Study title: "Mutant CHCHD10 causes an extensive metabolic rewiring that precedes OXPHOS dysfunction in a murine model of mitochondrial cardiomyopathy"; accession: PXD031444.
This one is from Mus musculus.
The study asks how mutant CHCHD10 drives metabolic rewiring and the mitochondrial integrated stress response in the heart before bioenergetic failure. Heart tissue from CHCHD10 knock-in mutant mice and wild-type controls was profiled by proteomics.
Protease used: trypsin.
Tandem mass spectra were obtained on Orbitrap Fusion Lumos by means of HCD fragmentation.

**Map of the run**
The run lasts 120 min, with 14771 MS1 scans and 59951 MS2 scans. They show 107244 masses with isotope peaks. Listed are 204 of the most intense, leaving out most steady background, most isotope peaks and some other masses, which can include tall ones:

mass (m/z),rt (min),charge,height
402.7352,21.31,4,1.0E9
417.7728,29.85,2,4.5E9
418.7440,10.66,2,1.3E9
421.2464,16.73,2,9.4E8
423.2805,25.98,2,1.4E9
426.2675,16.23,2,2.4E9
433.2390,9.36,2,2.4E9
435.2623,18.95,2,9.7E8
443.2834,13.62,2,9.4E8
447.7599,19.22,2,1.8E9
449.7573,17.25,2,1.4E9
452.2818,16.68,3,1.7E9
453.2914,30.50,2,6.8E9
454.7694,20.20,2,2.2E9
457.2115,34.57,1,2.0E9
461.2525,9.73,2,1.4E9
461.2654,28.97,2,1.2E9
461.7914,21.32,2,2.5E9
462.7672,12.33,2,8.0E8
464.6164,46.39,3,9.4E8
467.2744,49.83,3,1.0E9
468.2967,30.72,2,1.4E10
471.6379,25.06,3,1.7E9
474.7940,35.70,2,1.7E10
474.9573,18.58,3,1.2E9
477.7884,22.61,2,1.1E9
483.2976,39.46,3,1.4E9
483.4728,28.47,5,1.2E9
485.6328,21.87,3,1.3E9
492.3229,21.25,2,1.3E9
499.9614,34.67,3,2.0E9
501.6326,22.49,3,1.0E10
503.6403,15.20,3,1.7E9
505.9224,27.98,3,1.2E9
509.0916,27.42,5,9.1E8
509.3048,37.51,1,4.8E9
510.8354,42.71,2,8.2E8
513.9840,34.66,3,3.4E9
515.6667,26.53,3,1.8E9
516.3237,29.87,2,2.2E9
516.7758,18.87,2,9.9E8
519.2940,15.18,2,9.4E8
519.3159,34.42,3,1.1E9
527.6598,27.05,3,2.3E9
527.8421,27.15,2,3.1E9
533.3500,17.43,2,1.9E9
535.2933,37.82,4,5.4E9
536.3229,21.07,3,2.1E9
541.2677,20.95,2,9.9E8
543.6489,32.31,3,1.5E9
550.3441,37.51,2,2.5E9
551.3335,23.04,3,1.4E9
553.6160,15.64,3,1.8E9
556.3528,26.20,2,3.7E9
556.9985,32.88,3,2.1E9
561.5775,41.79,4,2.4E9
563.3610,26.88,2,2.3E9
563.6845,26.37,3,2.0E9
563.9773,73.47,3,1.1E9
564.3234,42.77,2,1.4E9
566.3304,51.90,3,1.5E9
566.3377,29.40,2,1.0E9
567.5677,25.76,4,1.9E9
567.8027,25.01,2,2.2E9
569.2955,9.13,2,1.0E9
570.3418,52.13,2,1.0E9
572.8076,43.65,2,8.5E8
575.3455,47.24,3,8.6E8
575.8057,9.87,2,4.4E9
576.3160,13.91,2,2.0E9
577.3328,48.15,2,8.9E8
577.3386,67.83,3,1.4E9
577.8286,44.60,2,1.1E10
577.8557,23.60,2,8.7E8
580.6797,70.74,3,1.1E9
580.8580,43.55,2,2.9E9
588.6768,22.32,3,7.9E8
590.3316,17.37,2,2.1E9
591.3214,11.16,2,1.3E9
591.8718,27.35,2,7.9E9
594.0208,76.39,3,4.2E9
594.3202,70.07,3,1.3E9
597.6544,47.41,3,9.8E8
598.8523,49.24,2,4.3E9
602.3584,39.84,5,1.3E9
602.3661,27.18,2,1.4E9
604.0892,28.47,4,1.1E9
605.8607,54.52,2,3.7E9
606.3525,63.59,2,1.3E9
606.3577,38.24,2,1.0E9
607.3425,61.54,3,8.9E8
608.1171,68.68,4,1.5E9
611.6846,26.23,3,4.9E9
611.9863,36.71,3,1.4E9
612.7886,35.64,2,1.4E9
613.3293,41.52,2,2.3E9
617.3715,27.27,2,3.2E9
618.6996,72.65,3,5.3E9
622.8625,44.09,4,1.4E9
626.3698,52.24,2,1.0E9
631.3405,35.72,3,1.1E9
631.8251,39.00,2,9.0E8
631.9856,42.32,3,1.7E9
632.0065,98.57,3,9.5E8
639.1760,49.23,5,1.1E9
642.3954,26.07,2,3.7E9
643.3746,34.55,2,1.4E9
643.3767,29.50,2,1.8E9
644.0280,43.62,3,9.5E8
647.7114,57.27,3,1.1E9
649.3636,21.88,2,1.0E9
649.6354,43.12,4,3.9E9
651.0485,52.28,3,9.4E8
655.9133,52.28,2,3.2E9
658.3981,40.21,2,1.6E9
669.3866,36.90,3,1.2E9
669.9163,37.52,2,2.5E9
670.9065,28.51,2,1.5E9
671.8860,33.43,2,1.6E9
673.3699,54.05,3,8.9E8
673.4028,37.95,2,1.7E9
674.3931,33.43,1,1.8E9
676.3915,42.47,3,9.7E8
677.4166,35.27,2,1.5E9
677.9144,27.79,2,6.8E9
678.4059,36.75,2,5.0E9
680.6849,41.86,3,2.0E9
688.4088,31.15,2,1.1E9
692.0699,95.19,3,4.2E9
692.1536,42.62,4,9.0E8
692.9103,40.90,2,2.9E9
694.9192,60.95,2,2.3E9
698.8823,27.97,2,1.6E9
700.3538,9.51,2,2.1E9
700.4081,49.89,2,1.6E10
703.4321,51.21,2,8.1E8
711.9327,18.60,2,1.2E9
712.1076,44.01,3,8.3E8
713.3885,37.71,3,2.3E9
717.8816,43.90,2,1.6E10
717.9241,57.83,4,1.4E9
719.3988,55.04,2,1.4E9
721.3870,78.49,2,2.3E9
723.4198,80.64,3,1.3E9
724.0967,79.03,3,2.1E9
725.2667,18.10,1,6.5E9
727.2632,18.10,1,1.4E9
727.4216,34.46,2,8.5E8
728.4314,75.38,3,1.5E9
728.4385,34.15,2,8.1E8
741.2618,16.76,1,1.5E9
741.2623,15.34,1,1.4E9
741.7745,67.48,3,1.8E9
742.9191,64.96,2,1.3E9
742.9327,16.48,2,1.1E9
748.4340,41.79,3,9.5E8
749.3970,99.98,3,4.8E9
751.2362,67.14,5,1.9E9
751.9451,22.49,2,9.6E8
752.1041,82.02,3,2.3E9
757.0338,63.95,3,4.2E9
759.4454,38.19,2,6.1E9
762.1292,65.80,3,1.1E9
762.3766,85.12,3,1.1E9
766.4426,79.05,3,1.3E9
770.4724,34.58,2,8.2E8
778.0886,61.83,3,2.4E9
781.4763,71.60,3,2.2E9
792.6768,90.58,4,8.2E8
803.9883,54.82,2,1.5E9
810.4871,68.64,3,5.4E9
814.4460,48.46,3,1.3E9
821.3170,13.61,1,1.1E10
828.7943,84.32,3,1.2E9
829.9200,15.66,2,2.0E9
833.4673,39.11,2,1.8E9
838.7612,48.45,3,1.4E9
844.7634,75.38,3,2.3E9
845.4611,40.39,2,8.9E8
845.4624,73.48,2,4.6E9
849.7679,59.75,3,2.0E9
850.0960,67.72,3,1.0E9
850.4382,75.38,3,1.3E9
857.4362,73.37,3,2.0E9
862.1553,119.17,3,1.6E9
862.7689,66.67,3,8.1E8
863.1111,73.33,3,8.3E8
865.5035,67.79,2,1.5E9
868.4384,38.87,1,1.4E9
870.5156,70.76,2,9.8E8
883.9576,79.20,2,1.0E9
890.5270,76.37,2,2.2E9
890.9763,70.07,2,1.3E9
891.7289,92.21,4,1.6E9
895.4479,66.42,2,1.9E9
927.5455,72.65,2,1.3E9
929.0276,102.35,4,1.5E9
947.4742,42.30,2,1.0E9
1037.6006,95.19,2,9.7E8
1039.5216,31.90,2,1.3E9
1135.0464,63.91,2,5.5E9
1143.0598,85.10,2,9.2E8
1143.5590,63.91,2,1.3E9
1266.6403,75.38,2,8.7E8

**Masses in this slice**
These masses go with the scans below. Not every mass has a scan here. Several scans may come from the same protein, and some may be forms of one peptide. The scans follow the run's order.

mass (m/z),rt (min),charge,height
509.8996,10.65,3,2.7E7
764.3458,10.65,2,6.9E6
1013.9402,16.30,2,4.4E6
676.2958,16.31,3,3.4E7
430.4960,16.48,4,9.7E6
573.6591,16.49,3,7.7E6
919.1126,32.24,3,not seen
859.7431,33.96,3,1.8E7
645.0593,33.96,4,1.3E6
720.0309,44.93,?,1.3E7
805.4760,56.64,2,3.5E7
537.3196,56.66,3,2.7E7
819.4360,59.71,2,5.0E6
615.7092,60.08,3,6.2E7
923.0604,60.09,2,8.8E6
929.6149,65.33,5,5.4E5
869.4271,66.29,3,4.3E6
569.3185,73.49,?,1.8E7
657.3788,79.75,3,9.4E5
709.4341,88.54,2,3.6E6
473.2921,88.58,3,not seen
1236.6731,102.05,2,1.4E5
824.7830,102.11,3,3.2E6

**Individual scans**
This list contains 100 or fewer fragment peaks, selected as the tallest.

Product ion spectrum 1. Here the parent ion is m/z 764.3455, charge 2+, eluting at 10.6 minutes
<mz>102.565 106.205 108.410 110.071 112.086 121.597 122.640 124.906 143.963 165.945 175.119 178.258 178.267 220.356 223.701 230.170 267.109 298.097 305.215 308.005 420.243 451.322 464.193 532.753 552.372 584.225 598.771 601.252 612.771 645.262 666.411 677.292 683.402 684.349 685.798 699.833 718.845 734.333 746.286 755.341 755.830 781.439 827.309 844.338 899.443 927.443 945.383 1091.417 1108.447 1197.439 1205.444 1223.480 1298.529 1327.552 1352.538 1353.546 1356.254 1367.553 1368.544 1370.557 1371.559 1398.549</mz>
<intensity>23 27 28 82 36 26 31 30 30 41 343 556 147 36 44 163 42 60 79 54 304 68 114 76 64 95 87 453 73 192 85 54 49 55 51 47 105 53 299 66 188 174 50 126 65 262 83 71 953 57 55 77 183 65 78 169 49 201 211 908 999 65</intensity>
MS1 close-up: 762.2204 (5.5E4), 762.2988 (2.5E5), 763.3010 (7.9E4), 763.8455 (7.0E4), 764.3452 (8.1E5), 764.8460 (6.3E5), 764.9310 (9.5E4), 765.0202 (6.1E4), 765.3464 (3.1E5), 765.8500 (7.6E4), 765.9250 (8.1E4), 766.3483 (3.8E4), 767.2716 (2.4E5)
Identified fragments:
y1 175.119
y3 464.193
y4 601.252
y7 844.338
y8 945.383
y9 1108.447
b1 420.243
b3 684.349
b6 927.443
b7++ 532.753
b8++ 612.771
b9++ 677.292
y4-NH3 584.225
y7-NH3 827.309
y9-NH3 1091.417
a6 899.443
parent-H2O++ 755.341
parent-NH3++ 755.830
immonium H 110.071
immonium R-NH3 112.086
whole tag 305.215
Peptide call: (tmtpro)-DYTGGEHC(cam)ER (firm, 99%)
Protein: Laminin subunit beta-2 (Lamb2, Q61292)

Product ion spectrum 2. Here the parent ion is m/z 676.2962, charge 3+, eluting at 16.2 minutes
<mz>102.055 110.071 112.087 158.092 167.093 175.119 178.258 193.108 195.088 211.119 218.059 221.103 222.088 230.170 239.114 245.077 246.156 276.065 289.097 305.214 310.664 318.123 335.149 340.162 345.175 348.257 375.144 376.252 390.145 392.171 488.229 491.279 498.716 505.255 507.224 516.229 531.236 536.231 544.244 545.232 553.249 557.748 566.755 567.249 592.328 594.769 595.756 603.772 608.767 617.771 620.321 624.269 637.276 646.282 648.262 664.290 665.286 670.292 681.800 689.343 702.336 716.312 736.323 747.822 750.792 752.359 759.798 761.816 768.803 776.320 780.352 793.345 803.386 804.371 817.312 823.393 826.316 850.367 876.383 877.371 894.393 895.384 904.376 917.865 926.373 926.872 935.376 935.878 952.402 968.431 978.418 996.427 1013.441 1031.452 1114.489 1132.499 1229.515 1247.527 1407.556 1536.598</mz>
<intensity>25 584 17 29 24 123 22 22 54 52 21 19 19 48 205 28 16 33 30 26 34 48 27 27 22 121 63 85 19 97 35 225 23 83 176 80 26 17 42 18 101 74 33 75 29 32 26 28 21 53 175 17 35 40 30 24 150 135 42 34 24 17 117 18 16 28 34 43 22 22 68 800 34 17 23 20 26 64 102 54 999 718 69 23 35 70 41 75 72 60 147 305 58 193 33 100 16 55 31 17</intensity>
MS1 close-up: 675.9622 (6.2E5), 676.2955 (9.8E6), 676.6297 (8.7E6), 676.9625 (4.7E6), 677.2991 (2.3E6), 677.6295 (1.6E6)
Identified fragments:
y1 175.119
y2 335.149
y3 392.171
y4 505.255
y5 665.286
y6 736.323
y7 793.345
y8 894.393
y9 1031.452
y9++ 516.229
y10 1132.499
y10++ 566.755
y11 1247.527
y11++ 624.269
y12 1407.556
y13 1536.598
y13++ 768.803
y14++ 826.316
b1 376.252
b2 491.279
b3 620.321
b4 780.352
b5 895.384
b6 996.427
b7++ 567.249
b8++ 617.771
b9++ 646.282
b10++ 681.800
b11++ 761.816
y1-NH3 158.092
y2-NH3 318.123
y3-NH3 375.144
y4-NH3 488.229
y5-NH3 648.262
y7-NH3 776.320
y8-H2O 876.383
y9-H2O 1013.441
y9-H2O++ 507.224
y10-H2O 1114.489
y10-H2O++ 557.748
y11-H2O 1229.515
y13-H2O++ 759.798
y14-H2O++ 817.312
b5-H2O 877.371
b6-H2O 978.418
b8-H2O++ 608.767
b9-H2O++ 637.276
a1 348.257
a3 592.328
a4 752.359
a6 968.431
parent-H2O+++ 670.292
int(TH-CO) 211.119
int(GC(cam)) 218.059
int(TH-H2O) 221.103
int(TH) 239.114
int(DE) 245.077
int(C(cam)D) 276.065
int(GAC(cam)) 289.097
int(THT) 340.162
int(TGAC(cam)) 390.145
immonium E 102.055
immonium H 110.071
immonium R-NH3 112.087
whole tag 305.214
Peptide call: (tmtpro)-ADEC(cam)DTHTGAC(cam)LGC(cam)R (firm, 99%)
Protein: Laminin subunit beta-2 (Lamb2, Q61292)

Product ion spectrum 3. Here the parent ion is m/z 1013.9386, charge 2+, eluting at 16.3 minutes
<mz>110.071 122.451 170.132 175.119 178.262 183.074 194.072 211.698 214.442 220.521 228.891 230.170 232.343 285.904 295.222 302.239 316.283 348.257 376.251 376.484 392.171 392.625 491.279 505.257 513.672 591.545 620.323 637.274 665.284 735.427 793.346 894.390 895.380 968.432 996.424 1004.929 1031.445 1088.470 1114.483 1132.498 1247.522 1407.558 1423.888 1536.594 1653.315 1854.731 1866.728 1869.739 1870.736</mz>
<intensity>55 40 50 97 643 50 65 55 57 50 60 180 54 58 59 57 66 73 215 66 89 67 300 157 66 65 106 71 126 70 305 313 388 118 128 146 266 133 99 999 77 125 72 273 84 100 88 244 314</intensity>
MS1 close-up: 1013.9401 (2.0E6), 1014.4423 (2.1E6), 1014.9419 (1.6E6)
The same neutral mass as scan 2, in a different charge state and at about the same time. Recurring here: that scan's y5, y7, y8, y9, y10, y11, y12 and y13.
Identified fragments:
y1 175.119
y3 392.171
y4 505.257
y5 665.284
y7 793.346
y8 894.390
y9 1031.445
y10 1132.498
y11 1247.522
y12 1407.558
y13 1536.594
b1 376.251
b2 491.279
b3 620.323
b5 895.380
b6 996.424
y10-H2O 1114.483
b9-H2O++ 637.274
a1 348.257
a6 968.432
parent-H2O++ 1004.929
immonium H 110.071
Peptide call: (tmtpro)-ADEC(cam)DTHTGAC(cam)LGC(cam)R (firm, 99%)
Protein: Laminin subunit beta-2 (Lamb2, Q61292)

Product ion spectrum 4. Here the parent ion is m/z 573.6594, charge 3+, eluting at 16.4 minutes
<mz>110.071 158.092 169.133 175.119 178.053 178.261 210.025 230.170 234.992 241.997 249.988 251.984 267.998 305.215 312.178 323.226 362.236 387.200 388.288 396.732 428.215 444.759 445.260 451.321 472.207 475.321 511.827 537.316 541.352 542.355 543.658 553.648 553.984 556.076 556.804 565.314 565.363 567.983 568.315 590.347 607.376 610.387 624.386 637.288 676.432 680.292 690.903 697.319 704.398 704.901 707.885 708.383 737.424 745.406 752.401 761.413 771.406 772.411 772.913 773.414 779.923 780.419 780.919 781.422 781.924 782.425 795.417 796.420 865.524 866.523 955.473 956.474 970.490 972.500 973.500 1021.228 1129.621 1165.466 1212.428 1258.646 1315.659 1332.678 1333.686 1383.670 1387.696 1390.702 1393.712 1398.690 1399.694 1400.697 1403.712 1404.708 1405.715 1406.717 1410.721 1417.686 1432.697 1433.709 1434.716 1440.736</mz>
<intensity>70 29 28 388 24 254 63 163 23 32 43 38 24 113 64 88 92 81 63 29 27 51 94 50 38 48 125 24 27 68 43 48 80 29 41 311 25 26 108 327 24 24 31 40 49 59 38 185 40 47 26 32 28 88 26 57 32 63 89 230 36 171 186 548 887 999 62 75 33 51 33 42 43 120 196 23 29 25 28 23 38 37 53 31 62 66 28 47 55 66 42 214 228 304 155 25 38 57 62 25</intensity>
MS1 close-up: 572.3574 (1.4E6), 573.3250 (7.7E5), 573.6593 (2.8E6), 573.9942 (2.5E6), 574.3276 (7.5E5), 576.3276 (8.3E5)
Identified fragments:
y1 175.119
y2 312.178
y3 472.207
y5 697.319
y6 1129.621
y6++ 565.314
b1 362.236
b2 475.321
b3 590.347
b4++ 511.827
b6++ 624.386
b7++ 704.398
y1-NH3 158.092
y5-NH3 680.292
y6-NH3++ 556.804
parent-NH3+++ 567.983
immonium H 110.071
whole tag 305.215
b7++ M+1 704.901
Peptide call: (tmtpro)-GIDK(tmtpro)PQC(cam)HR (firm, 99%)
Protein: Laminin subunit beta-2 (Lamb2, Q61292)

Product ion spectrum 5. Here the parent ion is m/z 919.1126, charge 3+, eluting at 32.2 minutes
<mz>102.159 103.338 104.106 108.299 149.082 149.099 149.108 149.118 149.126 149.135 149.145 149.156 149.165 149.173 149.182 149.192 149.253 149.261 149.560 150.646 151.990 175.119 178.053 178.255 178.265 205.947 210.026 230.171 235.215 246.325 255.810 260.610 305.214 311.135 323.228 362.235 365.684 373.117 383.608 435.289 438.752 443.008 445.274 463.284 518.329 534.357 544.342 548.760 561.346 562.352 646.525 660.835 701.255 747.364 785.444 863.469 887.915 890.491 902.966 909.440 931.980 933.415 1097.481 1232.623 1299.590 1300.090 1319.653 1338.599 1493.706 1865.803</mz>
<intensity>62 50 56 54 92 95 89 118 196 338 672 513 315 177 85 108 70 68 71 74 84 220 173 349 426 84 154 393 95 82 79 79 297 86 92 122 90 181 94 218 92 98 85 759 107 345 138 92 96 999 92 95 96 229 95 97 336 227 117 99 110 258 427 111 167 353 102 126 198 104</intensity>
Identified fragments:
y1 175.119
y7 1232.623
y8 1319.653
y10 1493.706
y10++ 747.364
y13++ 933.415
y17++ 1097.481
b1 362.235
b2 463.284
b3 562.352
b7 890.491
b2-H2O 445.274
b3-H2O 544.342
b6-H2O 785.444
a2 435.289
a3 534.357
int(PC(cam)D) 373.117
whole tag 305.214
Peptide call: (tmtpro)-GTVPGSSPC(cam)DSSSGTC(cam)FC(cam)K(tmtpro)R (good, 90%)
Protein: Laminin subunit beta-2 (Lamb2, Q61292)

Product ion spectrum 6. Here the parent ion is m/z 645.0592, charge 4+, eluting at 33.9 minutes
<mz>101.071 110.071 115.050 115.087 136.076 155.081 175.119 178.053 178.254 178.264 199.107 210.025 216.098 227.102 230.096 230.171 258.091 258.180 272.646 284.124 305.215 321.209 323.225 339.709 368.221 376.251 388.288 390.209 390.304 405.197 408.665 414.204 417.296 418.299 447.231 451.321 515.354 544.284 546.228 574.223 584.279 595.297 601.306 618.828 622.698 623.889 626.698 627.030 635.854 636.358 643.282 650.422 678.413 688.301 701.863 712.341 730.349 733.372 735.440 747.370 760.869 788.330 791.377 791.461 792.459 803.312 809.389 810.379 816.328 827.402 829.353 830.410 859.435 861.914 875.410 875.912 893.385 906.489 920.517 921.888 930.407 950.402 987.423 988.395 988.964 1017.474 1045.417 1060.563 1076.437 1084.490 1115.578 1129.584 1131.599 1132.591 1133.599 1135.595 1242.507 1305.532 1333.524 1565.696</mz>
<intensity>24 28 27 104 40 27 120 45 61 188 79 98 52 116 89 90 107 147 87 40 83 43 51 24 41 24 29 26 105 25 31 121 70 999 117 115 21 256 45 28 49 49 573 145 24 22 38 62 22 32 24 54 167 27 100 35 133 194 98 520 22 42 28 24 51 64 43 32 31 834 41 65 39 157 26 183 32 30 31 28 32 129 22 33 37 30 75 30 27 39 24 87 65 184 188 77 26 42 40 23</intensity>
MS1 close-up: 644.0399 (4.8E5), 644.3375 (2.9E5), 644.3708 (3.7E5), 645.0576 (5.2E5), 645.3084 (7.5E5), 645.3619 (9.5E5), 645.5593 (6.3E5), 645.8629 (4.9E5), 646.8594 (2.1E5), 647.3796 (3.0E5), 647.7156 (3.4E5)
Identified fragments:
y1 175.119
y3 390.209
y4 447.231
y5 544.284
y5++ 272.646
y6 601.306
y7 730.349
y8 827.402
y8++ 414.204
y9 987.423
y10 1084.490
y14++ 829.353
y15++ 893.385
y16++ 921.888
y17++ 950.402
y18+++ 688.301
b1 418.299
b2 515.354
b3 678.413
b4 735.440
b5 792.459
b6 920.517
b8++ 618.828
b10++ 747.370
b12++ 875.912
b14++ 988.964
b15++ 1017.474
y6-NH3 584.279
y7-H2O 712.341
y8-H2O 809.389
y8-NH3 810.379
y8-H2O++ 405.197
a1 390.304
a3 650.422
int(GG) 115.050
int(GP) 155.081
int(PE-CO) 199.107
int(SQ) 216.098
int(PE) 227.102
int(PC(cam)-CO) 230.096
int(PC(cam)) 258.091
int(PEG) 284.124
int(C(cam)RPC(cam)) 574.223
immonium Q 101.071
immonium Y 136.076
whole tag 305.215
Peptide call: (tmtpro)-LPYGGQC(cam)RPC(cam)PC(cam)PEGPGSQR (firm, 99%)
Protein: Laminin subunit beta-2 (Lamb2, Q61292)

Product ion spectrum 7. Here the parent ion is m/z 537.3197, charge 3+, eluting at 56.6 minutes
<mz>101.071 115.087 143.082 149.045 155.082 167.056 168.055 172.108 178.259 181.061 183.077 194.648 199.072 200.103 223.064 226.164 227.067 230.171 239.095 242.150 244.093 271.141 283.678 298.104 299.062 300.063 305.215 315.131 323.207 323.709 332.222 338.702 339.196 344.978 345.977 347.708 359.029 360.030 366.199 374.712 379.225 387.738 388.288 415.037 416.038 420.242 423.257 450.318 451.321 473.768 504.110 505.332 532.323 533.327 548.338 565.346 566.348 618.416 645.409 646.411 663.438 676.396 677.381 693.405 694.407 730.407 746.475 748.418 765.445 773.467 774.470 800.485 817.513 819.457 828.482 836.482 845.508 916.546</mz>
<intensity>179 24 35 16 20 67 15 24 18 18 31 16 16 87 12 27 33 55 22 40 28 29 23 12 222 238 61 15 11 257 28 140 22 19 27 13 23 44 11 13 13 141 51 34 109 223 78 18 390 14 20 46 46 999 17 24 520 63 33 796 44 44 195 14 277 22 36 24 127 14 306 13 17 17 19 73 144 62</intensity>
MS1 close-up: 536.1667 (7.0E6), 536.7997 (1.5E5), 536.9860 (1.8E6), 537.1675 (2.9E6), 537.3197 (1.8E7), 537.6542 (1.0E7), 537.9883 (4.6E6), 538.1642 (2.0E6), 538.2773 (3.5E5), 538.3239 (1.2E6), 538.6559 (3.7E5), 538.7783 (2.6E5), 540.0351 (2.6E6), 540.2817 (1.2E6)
Identified fragments:
y1 451.321
y1++ 226.164
y2 566.348
y2++ 283.678
y3 694.407
y3++ 347.708
y4 765.445
y5 836.482
b1 420.242
b2 533.327
b3 646.411
b4 774.470
b5 845.508
b6 916.546
y2-H2O 548.338
y3-H2O 676.396
y3-NH3 677.381
y3-H2O++ 338.702
y3-NH3++ 339.196
y4-NH3 748.418
y4-NH3++ 374.712
y5-NH3 819.457
y6-H2O++ 473.768
b5-NH3 828.482
a2 505.332
a3 618.416
a4 746.475
a5 817.513
int(AA-CO) 115.087
int(AA) 143.082
int(QA-CO) 172.108
int(QA) 200.103
int(LQ) 242.150
int(QD) 244.093
int(QAA) 271.141
int(AQD) 315.131
immonium Q 101.071
whole tag 305.215
Peptide call: (tmtpro)-DLLQAAQDK(tmtpro) (firm, 99%)
Protein: Laminin subunit beta-2 (Lamb2, Q61292)

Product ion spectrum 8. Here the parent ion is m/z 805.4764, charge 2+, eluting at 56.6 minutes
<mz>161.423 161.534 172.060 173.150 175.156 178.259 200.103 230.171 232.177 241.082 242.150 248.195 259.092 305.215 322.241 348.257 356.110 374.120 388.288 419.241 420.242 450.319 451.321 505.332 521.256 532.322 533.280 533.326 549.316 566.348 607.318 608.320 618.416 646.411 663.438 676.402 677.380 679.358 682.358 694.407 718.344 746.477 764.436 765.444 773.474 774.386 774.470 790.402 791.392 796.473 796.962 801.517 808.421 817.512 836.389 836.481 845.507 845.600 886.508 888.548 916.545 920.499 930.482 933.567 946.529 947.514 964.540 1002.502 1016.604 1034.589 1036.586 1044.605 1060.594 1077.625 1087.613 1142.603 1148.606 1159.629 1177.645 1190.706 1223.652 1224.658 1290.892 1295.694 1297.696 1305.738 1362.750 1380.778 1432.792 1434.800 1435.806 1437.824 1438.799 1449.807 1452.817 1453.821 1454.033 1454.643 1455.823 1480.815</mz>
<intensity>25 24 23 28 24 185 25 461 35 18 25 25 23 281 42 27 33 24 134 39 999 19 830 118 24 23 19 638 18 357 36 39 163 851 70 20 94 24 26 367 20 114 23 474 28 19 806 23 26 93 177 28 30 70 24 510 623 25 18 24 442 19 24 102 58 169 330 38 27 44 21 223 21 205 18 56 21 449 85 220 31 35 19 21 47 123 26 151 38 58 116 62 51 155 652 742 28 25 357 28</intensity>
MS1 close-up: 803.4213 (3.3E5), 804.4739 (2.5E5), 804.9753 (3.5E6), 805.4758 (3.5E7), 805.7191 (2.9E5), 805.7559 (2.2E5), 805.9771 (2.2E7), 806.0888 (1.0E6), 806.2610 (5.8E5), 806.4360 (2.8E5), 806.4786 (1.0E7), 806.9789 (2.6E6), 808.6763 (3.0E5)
The same neutral mass as scan 7, in a different charge state and at about the same time. Shared peaks include that scan's b4, b5, b6, y1, y2, y3, y4 and y5.
Identified fragments:
y1 451.321
y2 566.348
y3 694.407
y4 765.444
y5 836.481
y6 964.540
y7 1077.625
y8 1190.706
b1 420.242
b2 533.326
b3 646.411
b4 774.470
b5 845.507
b6 916.545
b7 1044.605
b8 1159.629
y2-NH3 549.316
y3-H2O 676.402
y3-NH3 677.380
y6-H2O 946.529
y6-NH3 947.514
y7-NH3 1060.594
b8-NH3 1142.603
a2 505.332
a3 618.416
a4 746.477
a5 817.512
a6 888.548
a7 1016.604
parent-H2O++ 796.473
parent-NH3++ 796.962
int(QA) 200.103
int(LQ) 242.150
whole tag 305.215
Peptide call: (tmtpro)-DLLQAAQDK(tmtpro) (firm, 99%)
Protein: Laminin subunit beta-2 (Lamb2, Q61292)

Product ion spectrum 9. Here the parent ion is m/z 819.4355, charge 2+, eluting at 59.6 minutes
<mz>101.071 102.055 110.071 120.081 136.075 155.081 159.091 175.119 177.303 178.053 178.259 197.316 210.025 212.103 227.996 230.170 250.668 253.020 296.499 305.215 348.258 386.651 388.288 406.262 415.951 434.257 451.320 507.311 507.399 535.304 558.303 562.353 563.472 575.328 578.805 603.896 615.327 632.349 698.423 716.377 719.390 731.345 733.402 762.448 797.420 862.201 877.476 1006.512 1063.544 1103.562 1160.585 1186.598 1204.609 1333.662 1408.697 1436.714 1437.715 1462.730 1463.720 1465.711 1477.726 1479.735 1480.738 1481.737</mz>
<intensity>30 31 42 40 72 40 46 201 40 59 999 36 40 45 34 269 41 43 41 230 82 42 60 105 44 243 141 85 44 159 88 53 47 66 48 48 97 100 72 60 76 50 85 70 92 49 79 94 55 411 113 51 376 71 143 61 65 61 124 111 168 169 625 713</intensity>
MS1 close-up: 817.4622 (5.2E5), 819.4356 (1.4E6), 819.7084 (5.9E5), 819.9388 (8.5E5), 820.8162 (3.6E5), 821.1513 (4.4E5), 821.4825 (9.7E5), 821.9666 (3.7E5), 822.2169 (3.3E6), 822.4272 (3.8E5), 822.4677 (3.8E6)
Identified fragments:
y1 175.119
y5 575.328
y7 733.402
y10 1103.562
y11 1204.609
b1 434.257
b2 535.304
b3 632.349
b4 719.390
b6 1006.512
b7 1063.544
b8 1160.585
y5-NH3 558.303
y6-NH3 615.327
y7-NH3 716.377
y11-H2O 1186.598
a1 406.262
a2 507.311
int(GPG) 212.103
immonium E 102.055
immonium F 120.081
immonium W 159.091
whole tag 305.215
Peptide call: (tmtpro)-ETPSWTGPGFVR (firm, 99%)
Protein: Laminin subunit beta-2 (Lamb2, Q61292)

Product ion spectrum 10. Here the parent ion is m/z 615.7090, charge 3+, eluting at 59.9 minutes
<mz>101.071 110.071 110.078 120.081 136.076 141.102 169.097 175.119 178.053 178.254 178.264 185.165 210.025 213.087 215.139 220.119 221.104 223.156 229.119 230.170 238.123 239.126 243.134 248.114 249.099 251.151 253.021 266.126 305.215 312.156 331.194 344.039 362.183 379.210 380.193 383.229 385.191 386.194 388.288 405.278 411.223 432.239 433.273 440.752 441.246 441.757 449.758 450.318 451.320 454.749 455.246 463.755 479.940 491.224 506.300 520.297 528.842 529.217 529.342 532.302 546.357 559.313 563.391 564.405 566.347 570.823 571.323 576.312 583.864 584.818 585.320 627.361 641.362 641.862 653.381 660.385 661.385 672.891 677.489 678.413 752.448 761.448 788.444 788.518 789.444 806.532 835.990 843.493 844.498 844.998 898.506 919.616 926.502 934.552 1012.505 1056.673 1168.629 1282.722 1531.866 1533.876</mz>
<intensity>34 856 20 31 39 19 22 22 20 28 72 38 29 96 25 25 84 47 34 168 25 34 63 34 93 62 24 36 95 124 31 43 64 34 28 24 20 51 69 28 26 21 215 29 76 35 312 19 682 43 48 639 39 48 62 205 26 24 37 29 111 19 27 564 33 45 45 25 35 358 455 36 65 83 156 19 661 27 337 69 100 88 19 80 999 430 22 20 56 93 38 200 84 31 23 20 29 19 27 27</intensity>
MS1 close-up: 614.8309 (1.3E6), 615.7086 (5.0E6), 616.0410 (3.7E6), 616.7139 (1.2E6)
Identified fragments:
y1 451.320
y2 564.405
y3 677.489
y4 806.532
y5 919.616
y6 1056.673
y6++ 528.842
b1 433.273
b2 546.357
b3 661.385
b4 789.444
b5 926.502
b5++ 463.755
b6++ 520.297
b7 1168.629
b7++ 584.818
b8++ 641.362
y4-H2O 788.518
y7-H2O++ 583.864
b5-H2O++ 454.749
b5-NH3++ 455.246
a1 405.278
a4 761.448
a5 898.506
int(LE-CO) 215.139
int(HL-CO) 223.156
int(LD) 229.119
int(LE) 243.134
int(HL) 251.151
int(QH) 266.126
int(HLE-H2O) 362.183
int(QHL) 379.210
int(HLE) 380.193
immonium Q 101.071
immonium H 110.071
whole tag 305.215
b7++ M+1 585.320
b8++ M+1 641.862
Peptide call: (tmtpro)-QLDQHLEILK(tmtpro) (firm, 99%)
Protein: Laminin subunit beta-2 (Lamb2, Q61292)

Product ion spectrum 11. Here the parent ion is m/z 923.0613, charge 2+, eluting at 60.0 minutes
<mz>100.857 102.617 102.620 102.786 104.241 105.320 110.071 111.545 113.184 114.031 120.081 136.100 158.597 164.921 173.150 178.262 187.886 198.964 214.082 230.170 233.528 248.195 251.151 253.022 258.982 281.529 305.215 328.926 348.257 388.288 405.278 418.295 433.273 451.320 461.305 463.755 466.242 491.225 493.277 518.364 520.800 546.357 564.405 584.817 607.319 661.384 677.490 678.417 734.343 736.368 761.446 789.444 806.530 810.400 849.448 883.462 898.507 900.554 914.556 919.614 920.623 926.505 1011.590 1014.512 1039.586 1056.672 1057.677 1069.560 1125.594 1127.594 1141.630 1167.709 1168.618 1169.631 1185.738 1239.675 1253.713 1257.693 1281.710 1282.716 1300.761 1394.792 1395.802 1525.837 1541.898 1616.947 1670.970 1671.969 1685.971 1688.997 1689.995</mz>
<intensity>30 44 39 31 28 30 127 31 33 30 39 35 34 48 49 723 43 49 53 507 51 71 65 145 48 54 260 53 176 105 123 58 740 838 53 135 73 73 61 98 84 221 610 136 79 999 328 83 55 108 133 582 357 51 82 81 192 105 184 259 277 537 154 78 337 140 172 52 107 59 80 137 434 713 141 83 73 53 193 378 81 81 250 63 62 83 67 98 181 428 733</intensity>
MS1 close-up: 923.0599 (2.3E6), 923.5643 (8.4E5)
Same neutral mass as scan 10, at another charge and at about the same time. Shared peaks include that scan's b7, b7++, y1, y2, y3, y4, y5 and y6.
Identified fragments:
y1 451.320
y2 564.405
y3 677.490
y4 806.530
y5 919.614
y6 1056.672
b1 433.273
b2 546.357
b3 661.384
b4 789.444
b5 926.505
b5++ 463.755
b6 1039.586
b7 1168.618
b7++ 584.817
b8 1281.710
b9 1394.792
y7-NH3 1167.709
y9-NH3 1395.802
a1 405.278
a2 518.364
a4 761.446
a5 898.507
a6 1011.590
a8 1253.713
int(HL) 251.151
int(HLEI) 493.277
immonium H 110.071
whole tag 305.215
y5 M+1 920.623
y6 M+1 1057.677
Peptide call: (tmtpro)-QLDQHLEILK(tmtpro) (firm, 99%)
Protein: Laminin subunit beta-2 (Lamb2, Q61292)

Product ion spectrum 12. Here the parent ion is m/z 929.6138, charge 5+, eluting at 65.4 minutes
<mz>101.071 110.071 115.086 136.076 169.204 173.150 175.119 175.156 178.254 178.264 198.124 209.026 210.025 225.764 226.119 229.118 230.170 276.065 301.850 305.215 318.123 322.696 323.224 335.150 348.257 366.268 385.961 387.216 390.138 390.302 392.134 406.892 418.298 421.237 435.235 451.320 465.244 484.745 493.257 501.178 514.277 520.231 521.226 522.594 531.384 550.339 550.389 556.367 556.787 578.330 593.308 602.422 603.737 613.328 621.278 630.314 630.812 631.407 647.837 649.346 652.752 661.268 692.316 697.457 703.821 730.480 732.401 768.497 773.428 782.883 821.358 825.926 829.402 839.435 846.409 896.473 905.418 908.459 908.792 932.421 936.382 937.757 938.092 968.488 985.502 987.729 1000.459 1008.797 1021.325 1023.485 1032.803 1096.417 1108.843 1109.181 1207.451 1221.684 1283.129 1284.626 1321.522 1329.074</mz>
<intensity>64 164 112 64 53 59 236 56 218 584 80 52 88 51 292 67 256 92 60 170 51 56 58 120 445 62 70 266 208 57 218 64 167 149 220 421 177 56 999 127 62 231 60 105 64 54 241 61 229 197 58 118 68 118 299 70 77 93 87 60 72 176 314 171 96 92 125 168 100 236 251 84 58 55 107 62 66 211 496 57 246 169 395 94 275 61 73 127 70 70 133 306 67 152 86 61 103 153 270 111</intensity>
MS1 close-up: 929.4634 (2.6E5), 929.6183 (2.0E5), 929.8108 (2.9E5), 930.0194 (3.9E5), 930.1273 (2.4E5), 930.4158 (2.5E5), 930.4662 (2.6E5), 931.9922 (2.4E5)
Identified fragments:
y1 175.119
y2 335.150
y4 520.231
y5 621.278
y6 692.316
y7 821.358
y8 936.382
y9 1096.417
y11 1321.522
y11++ 661.268
b1 465.244
b2 578.330
b4 732.401
b5++ 435.235
b7++ 556.787
b8++ 613.328
b11++ 782.883
b12++ 839.435
b21+++ 937.757
b24+++ 1008.797
y2-NH3 318.123
y10-NH3 1207.451
y10-H2O++ 603.737
y11-NH3++ 652.752
b9-H2O++ 647.837
a2 550.339
int(DPQC(cam)) 501.178
immonium Q 101.071
immonium H 110.071
whole tag 305.215
b21+++ M+1 938.092
Peptide call: (tmtpro)-C(cam)LPGHWGLSHDLLGC(cam)RPC(cam)DC(cam)DVGGALDPQC(cam)DEATGQC(cam)R (firm, 99%)
Protein: Laminin subunit beta-2 (Lamb2, Q61292)

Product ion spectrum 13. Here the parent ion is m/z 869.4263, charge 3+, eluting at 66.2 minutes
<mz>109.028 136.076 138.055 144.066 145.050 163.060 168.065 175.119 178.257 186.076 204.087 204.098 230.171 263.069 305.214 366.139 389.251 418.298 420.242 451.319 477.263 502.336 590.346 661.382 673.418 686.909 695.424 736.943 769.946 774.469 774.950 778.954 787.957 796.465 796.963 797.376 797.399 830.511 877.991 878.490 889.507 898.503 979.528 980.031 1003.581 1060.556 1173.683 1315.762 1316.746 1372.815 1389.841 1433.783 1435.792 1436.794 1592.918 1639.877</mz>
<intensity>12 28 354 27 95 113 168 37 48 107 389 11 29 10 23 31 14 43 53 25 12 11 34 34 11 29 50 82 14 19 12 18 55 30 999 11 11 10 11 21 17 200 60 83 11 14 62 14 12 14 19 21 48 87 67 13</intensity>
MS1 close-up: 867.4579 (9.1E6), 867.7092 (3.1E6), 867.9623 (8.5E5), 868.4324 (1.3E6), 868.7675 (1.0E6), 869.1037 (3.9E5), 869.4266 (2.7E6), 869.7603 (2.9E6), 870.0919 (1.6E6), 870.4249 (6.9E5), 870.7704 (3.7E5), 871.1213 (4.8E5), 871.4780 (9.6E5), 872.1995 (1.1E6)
Identified fragments:
y1 175.119
y3 389.251
y4 502.336
b1 420.242
b2 477.263
b3 590.346
b4 661.382
b5 774.469
HexNAc fragment oxonium 138.055
HexNAc fragment oxonium 144.066
HexNAc-2H2O oxonium 168.065
HexNAc-H2O oxonium 186.076
HexNAc oxonium 204.087
HexHexNAc oxonium 366.139
Y0++ 695.424
Y1++ 796.963
Y2++ 898.503
Y3++ 979.528
Y4++ 1060.556
Y0 1389.841
Y1 1592.918
whole tag 305.214
Y3++ M+1 980.031
Peptide call: (tmtpro)-DGLALN(HexNAc2Hex5)LTLR (good, 90%)
Protein: Laminin subunit beta-2 (Lamb2, Q61292)

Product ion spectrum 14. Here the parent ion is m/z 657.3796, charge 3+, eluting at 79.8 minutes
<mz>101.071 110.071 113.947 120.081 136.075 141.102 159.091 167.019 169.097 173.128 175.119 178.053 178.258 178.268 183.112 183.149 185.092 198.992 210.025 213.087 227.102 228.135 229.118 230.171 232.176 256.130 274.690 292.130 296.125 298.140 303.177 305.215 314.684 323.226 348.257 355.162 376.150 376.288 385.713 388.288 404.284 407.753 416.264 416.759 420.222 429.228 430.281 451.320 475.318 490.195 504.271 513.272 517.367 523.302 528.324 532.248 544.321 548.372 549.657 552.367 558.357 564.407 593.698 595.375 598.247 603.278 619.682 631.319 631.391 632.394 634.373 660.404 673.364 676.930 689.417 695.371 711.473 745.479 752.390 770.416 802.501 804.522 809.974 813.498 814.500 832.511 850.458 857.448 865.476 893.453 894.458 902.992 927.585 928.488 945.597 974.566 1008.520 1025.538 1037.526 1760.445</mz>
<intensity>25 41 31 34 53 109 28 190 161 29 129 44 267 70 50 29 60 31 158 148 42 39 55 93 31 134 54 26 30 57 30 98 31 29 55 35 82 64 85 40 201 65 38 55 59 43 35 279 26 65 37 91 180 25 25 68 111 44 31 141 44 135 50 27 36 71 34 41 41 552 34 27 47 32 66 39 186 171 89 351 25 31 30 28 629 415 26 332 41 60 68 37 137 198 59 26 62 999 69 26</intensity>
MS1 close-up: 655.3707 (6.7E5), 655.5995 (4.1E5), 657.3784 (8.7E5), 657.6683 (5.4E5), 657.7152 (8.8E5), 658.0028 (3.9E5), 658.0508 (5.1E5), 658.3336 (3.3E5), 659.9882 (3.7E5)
Identified fragments:
y1 175.119
y2 303.177
y3 416.264
y4 544.321
y5 673.364
y6 770.416
y6++ 385.713
y7 857.448
y7++ 429.228
y8 928.488
y9 1025.538
y9++ 513.272
b1 404.284
b2 517.367
b3 632.394
b4 745.479
b5 832.511
b6 945.597
y7-H2O++ 420.222
y9-NH3 1008.520
y9-H2O++ 504.271
b5-H2O 814.500
b6-H2O 927.585
a1 376.288
int(PA-CO) 141.102
int(PA) 169.097
int(SP) 185.092
int(PE) 227.102
int(LD) 229.118
int(PAS) 256.130
int(PEQ) 355.162
immonium Q 101.071
whole tag 305.215
Peptide call: (tmtpro)-VLDISIPASPEQIQR (firm, 99%)
Protein: Laminin subunit beta-2 (Lamb2, Q61292)

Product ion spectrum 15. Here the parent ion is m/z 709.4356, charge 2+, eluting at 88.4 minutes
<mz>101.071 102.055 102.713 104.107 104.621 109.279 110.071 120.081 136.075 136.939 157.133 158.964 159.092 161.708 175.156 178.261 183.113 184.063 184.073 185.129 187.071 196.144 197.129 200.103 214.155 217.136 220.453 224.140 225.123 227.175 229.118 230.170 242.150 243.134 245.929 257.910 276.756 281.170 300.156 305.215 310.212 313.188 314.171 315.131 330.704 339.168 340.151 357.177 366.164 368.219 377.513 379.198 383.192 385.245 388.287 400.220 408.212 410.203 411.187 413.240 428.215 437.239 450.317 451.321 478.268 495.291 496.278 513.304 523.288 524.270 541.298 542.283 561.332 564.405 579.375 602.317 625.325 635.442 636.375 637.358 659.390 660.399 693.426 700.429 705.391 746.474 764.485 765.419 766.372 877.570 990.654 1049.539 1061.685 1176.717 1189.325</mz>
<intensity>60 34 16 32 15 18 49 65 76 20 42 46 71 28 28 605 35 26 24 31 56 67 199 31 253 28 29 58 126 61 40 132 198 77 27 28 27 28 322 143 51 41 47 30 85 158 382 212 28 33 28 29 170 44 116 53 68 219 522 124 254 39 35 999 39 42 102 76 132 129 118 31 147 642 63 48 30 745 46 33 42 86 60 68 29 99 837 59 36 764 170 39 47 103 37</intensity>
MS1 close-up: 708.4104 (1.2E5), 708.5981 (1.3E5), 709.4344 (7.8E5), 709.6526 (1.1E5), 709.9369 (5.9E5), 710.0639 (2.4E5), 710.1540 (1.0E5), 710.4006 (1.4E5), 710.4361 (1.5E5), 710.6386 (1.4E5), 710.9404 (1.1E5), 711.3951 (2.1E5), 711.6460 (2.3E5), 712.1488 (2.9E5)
Identified fragments:
y1 451.321
y2 564.405
y3 635.442
y4 764.485
y5 877.570
y6 990.654
y7 1061.685
y8 1176.717
b2 242.150
b3 357.177
b4 428.215
b5 541.298
y4-H2O 746.474
b2-H2O 224.140
b2-NH3 225.123
b3-H2O 339.168
b3-NH3 340.151
b4-H2O 410.203
b4-NH3 411.187
b5-H2O 523.288
b5-NH3 524.270
b6-H2O 636.375
b6-NH3 637.358
b7-H2O 765.419
a1 101.071
a2 214.155
a4 400.220
a5 513.304
parent-H2O++ 700.429
int(AL-CO) 157.133
int(AL) 185.129
int(DA) 187.071
int(LL) 227.175
int(LD) 229.118
int(LE) 243.134
int(LDA) 300.156
int(LEA) 314.171
int(LDAL) 413.240
immonium E 102.055
whole tag 305.215
Peptide call: QLDALLEALK(tmtpro) (firm, 99%)
Protein: Laminin subunit beta-2 (Lamb2, Q61292)

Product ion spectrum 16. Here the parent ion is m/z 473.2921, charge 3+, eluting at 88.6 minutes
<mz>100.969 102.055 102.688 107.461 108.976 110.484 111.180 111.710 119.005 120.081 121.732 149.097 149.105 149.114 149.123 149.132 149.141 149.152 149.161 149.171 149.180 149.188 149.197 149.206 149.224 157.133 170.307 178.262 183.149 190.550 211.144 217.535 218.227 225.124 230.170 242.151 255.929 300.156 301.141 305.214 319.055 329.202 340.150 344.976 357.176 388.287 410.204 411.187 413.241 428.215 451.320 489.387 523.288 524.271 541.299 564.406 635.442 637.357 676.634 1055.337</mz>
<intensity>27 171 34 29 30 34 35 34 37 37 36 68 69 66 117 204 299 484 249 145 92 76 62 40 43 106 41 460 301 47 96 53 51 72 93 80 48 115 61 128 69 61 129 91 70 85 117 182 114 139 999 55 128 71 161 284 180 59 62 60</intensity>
The same neutral mass as scan 15, in a different charge state and at about the same time. Recurring here: that scan's b2, b3, b4, b5, y1, y2 and y3.
Identified fragments:
y1 451.320
y2 564.406
y3 635.442
b2 242.151
b3 357.176
b4 428.215
b5 541.299
b2-NH3 225.124
b3-NH3 340.150
b4-H2O 410.204
b4-NH3 411.187
b5-H2O 523.288
b5-NH3 524.271
b6-NH3 637.357
int(LDA) 300.156
int(LDAL) 413.241
immonium E 102.055
whole tag 305.214
Peptide call: QLDALLEALK(tmtpro) (firm, 99%)
Protein: Laminin subunit beta-2 (Lamb2, Q61292)

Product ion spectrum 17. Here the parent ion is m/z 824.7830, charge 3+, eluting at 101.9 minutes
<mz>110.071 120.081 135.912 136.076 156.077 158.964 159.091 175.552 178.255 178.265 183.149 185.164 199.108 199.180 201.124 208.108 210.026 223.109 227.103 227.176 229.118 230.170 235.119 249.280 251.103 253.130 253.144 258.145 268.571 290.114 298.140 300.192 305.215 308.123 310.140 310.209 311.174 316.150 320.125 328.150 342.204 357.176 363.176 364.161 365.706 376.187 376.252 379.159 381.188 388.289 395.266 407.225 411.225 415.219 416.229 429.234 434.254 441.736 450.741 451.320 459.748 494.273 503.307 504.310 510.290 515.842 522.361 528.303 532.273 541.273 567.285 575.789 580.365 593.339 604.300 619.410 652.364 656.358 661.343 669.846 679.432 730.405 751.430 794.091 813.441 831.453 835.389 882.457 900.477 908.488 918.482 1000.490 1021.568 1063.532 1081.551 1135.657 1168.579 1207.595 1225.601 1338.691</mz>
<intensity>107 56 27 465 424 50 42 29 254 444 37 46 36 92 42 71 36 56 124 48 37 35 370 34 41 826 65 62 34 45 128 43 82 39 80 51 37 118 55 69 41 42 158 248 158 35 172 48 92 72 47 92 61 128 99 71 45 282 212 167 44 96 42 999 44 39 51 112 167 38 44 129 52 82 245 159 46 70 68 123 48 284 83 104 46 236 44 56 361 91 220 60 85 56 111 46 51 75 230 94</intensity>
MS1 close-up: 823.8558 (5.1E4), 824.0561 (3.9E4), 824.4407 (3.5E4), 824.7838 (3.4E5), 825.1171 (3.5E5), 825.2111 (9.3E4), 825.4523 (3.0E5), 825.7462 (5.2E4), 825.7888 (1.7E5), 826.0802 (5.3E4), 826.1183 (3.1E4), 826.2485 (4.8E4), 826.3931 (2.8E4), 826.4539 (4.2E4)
Identified fragments:
y1 156.077
y2 253.130
y3 381.188
y4 494.273
y5 593.339
y8 908.488
y9 1021.568
b1 376.252
b2 504.310
b4 730.405
b5 831.453
b6 918.482
b7 1081.551
b8 1168.579
b9 1225.601
b10 1338.691
y2-H2O 235.119
y3-H2O 363.176
y3-NH3 364.161
b5-H2O 813.441
b6-H2O 900.477
b7-H2O 1063.532
b9-H2O 1207.595
int(PE-CO) 199.108
int(LL-CO) 199.180
int(SL) 201.124
int(SY-CO) 223.109
int(PE) 227.103
int(LL) 227.176
int(ID) 229.118
int(SY) 251.103
int(SGL) 258.145
int(YSG-H2O) 290.114
int(IDS-H2O) 298.140
int(SLV) 300.192
int(YSG) 308.123
int(PET-H2O) 310.140
int(IDS) 316.150
int(PET) 328.150
int(LID) 342.204
int(DSLV) 415.219
int(LIDS) 429.234
immonium H 110.071
immonium Y 136.076
whole tag 305.215
Peptide call: (tmtpro)-AQPETSYSGLLIDSLVLQPH (firm, 99%)
Protein: Laminin subunit beta-2 (Lamb2, Q61292)

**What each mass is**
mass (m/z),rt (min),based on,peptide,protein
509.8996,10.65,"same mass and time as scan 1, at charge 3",(tmtpro)-DYTGGEHC(cam)ER,Lamb2
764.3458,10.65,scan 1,(tmtpro)-DYTGGEHC(cam)ER,Lamb2
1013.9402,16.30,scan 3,(tmtpro)-ADEC(cam)DTHTGAC(cam)LGC(cam)R,Lamb2
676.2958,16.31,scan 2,(tmtpro)-ADEC(cam)DTHTGAC(cam)LGC(cam)R,Lamb2
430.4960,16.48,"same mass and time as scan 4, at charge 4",(tmtpro)-GIDK(tmtpro)PQC(cam)HR,Lamb2
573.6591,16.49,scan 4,(tmtpro)-GIDK(tmtpro)PQC(cam)HR,Lamb2
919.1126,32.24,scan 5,(tmtpro)-GTVPGSSPC(cam)DSSSGTC(cam)FC(cam)K(tmtpro)R,Lamb2
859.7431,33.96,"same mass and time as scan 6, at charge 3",(tmtpro)-LPYGGQC(cam)RPC(cam)PC(cam)PEGPGSQR,Lamb2
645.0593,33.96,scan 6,(tmtpro)-LPYGGQC(cam)RPC(cam)PC(cam)PEGPGSQR,Lamb2
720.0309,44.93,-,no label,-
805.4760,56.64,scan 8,(tmtpro)-DLLQAAQDK(tmtpro),Lamb2
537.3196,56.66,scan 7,(tmtpro)-DLLQAAQDK(tmtpro),Lamb2
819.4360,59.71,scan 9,(tmtpro)-ETPSWTGPGFVR,Lamb2
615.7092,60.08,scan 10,(tmtpro)-QLDQHLEILK(tmtpro),Lamb2
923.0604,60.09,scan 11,(tmtpro)-QLDQHLEILK(tmtpro),Lamb2
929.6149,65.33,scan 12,(tmtpro)-C(cam)LPGHWGLSHDLLGC(cam)RPC(cam)DC(cam)DVGGALDPQC(cam)DEATGQC(cam)R,Lamb2
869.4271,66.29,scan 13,(tmtpro)-DGLALN(HexNAc2Hex5)LTLR,Lamb2
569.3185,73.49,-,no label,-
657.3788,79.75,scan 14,(tmtpro)-VLDISIPASPEQIQR,Lamb2
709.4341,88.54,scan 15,QLDALLEALK(tmtpro),Lamb2
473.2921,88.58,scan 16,QLDALLEALK(tmtpro),Lamb2
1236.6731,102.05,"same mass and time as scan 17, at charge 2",(tmtpro)-AQPETSYSGLLIDSLVLQPH,Lamb2
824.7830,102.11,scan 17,(tmtpro)-AQPETSYSGLLIDSLVLQPH,Lamb2

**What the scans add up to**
- Scans 1, 2, 3, 4, 5, 6, 7, 8, 9, 10, 11, 12, 13, 14, 15, 16 and 17: 13 peptides of Laminin subunit beta-2 (Lamb2, Q61292). These scans cover residues 479-498, 508-545, 593-604, 705-724, 884-908, 919-938, 1150-1158, 1304-1323, 1541-1555, 1663-1672 and 1741-1749 of its 1799 residues.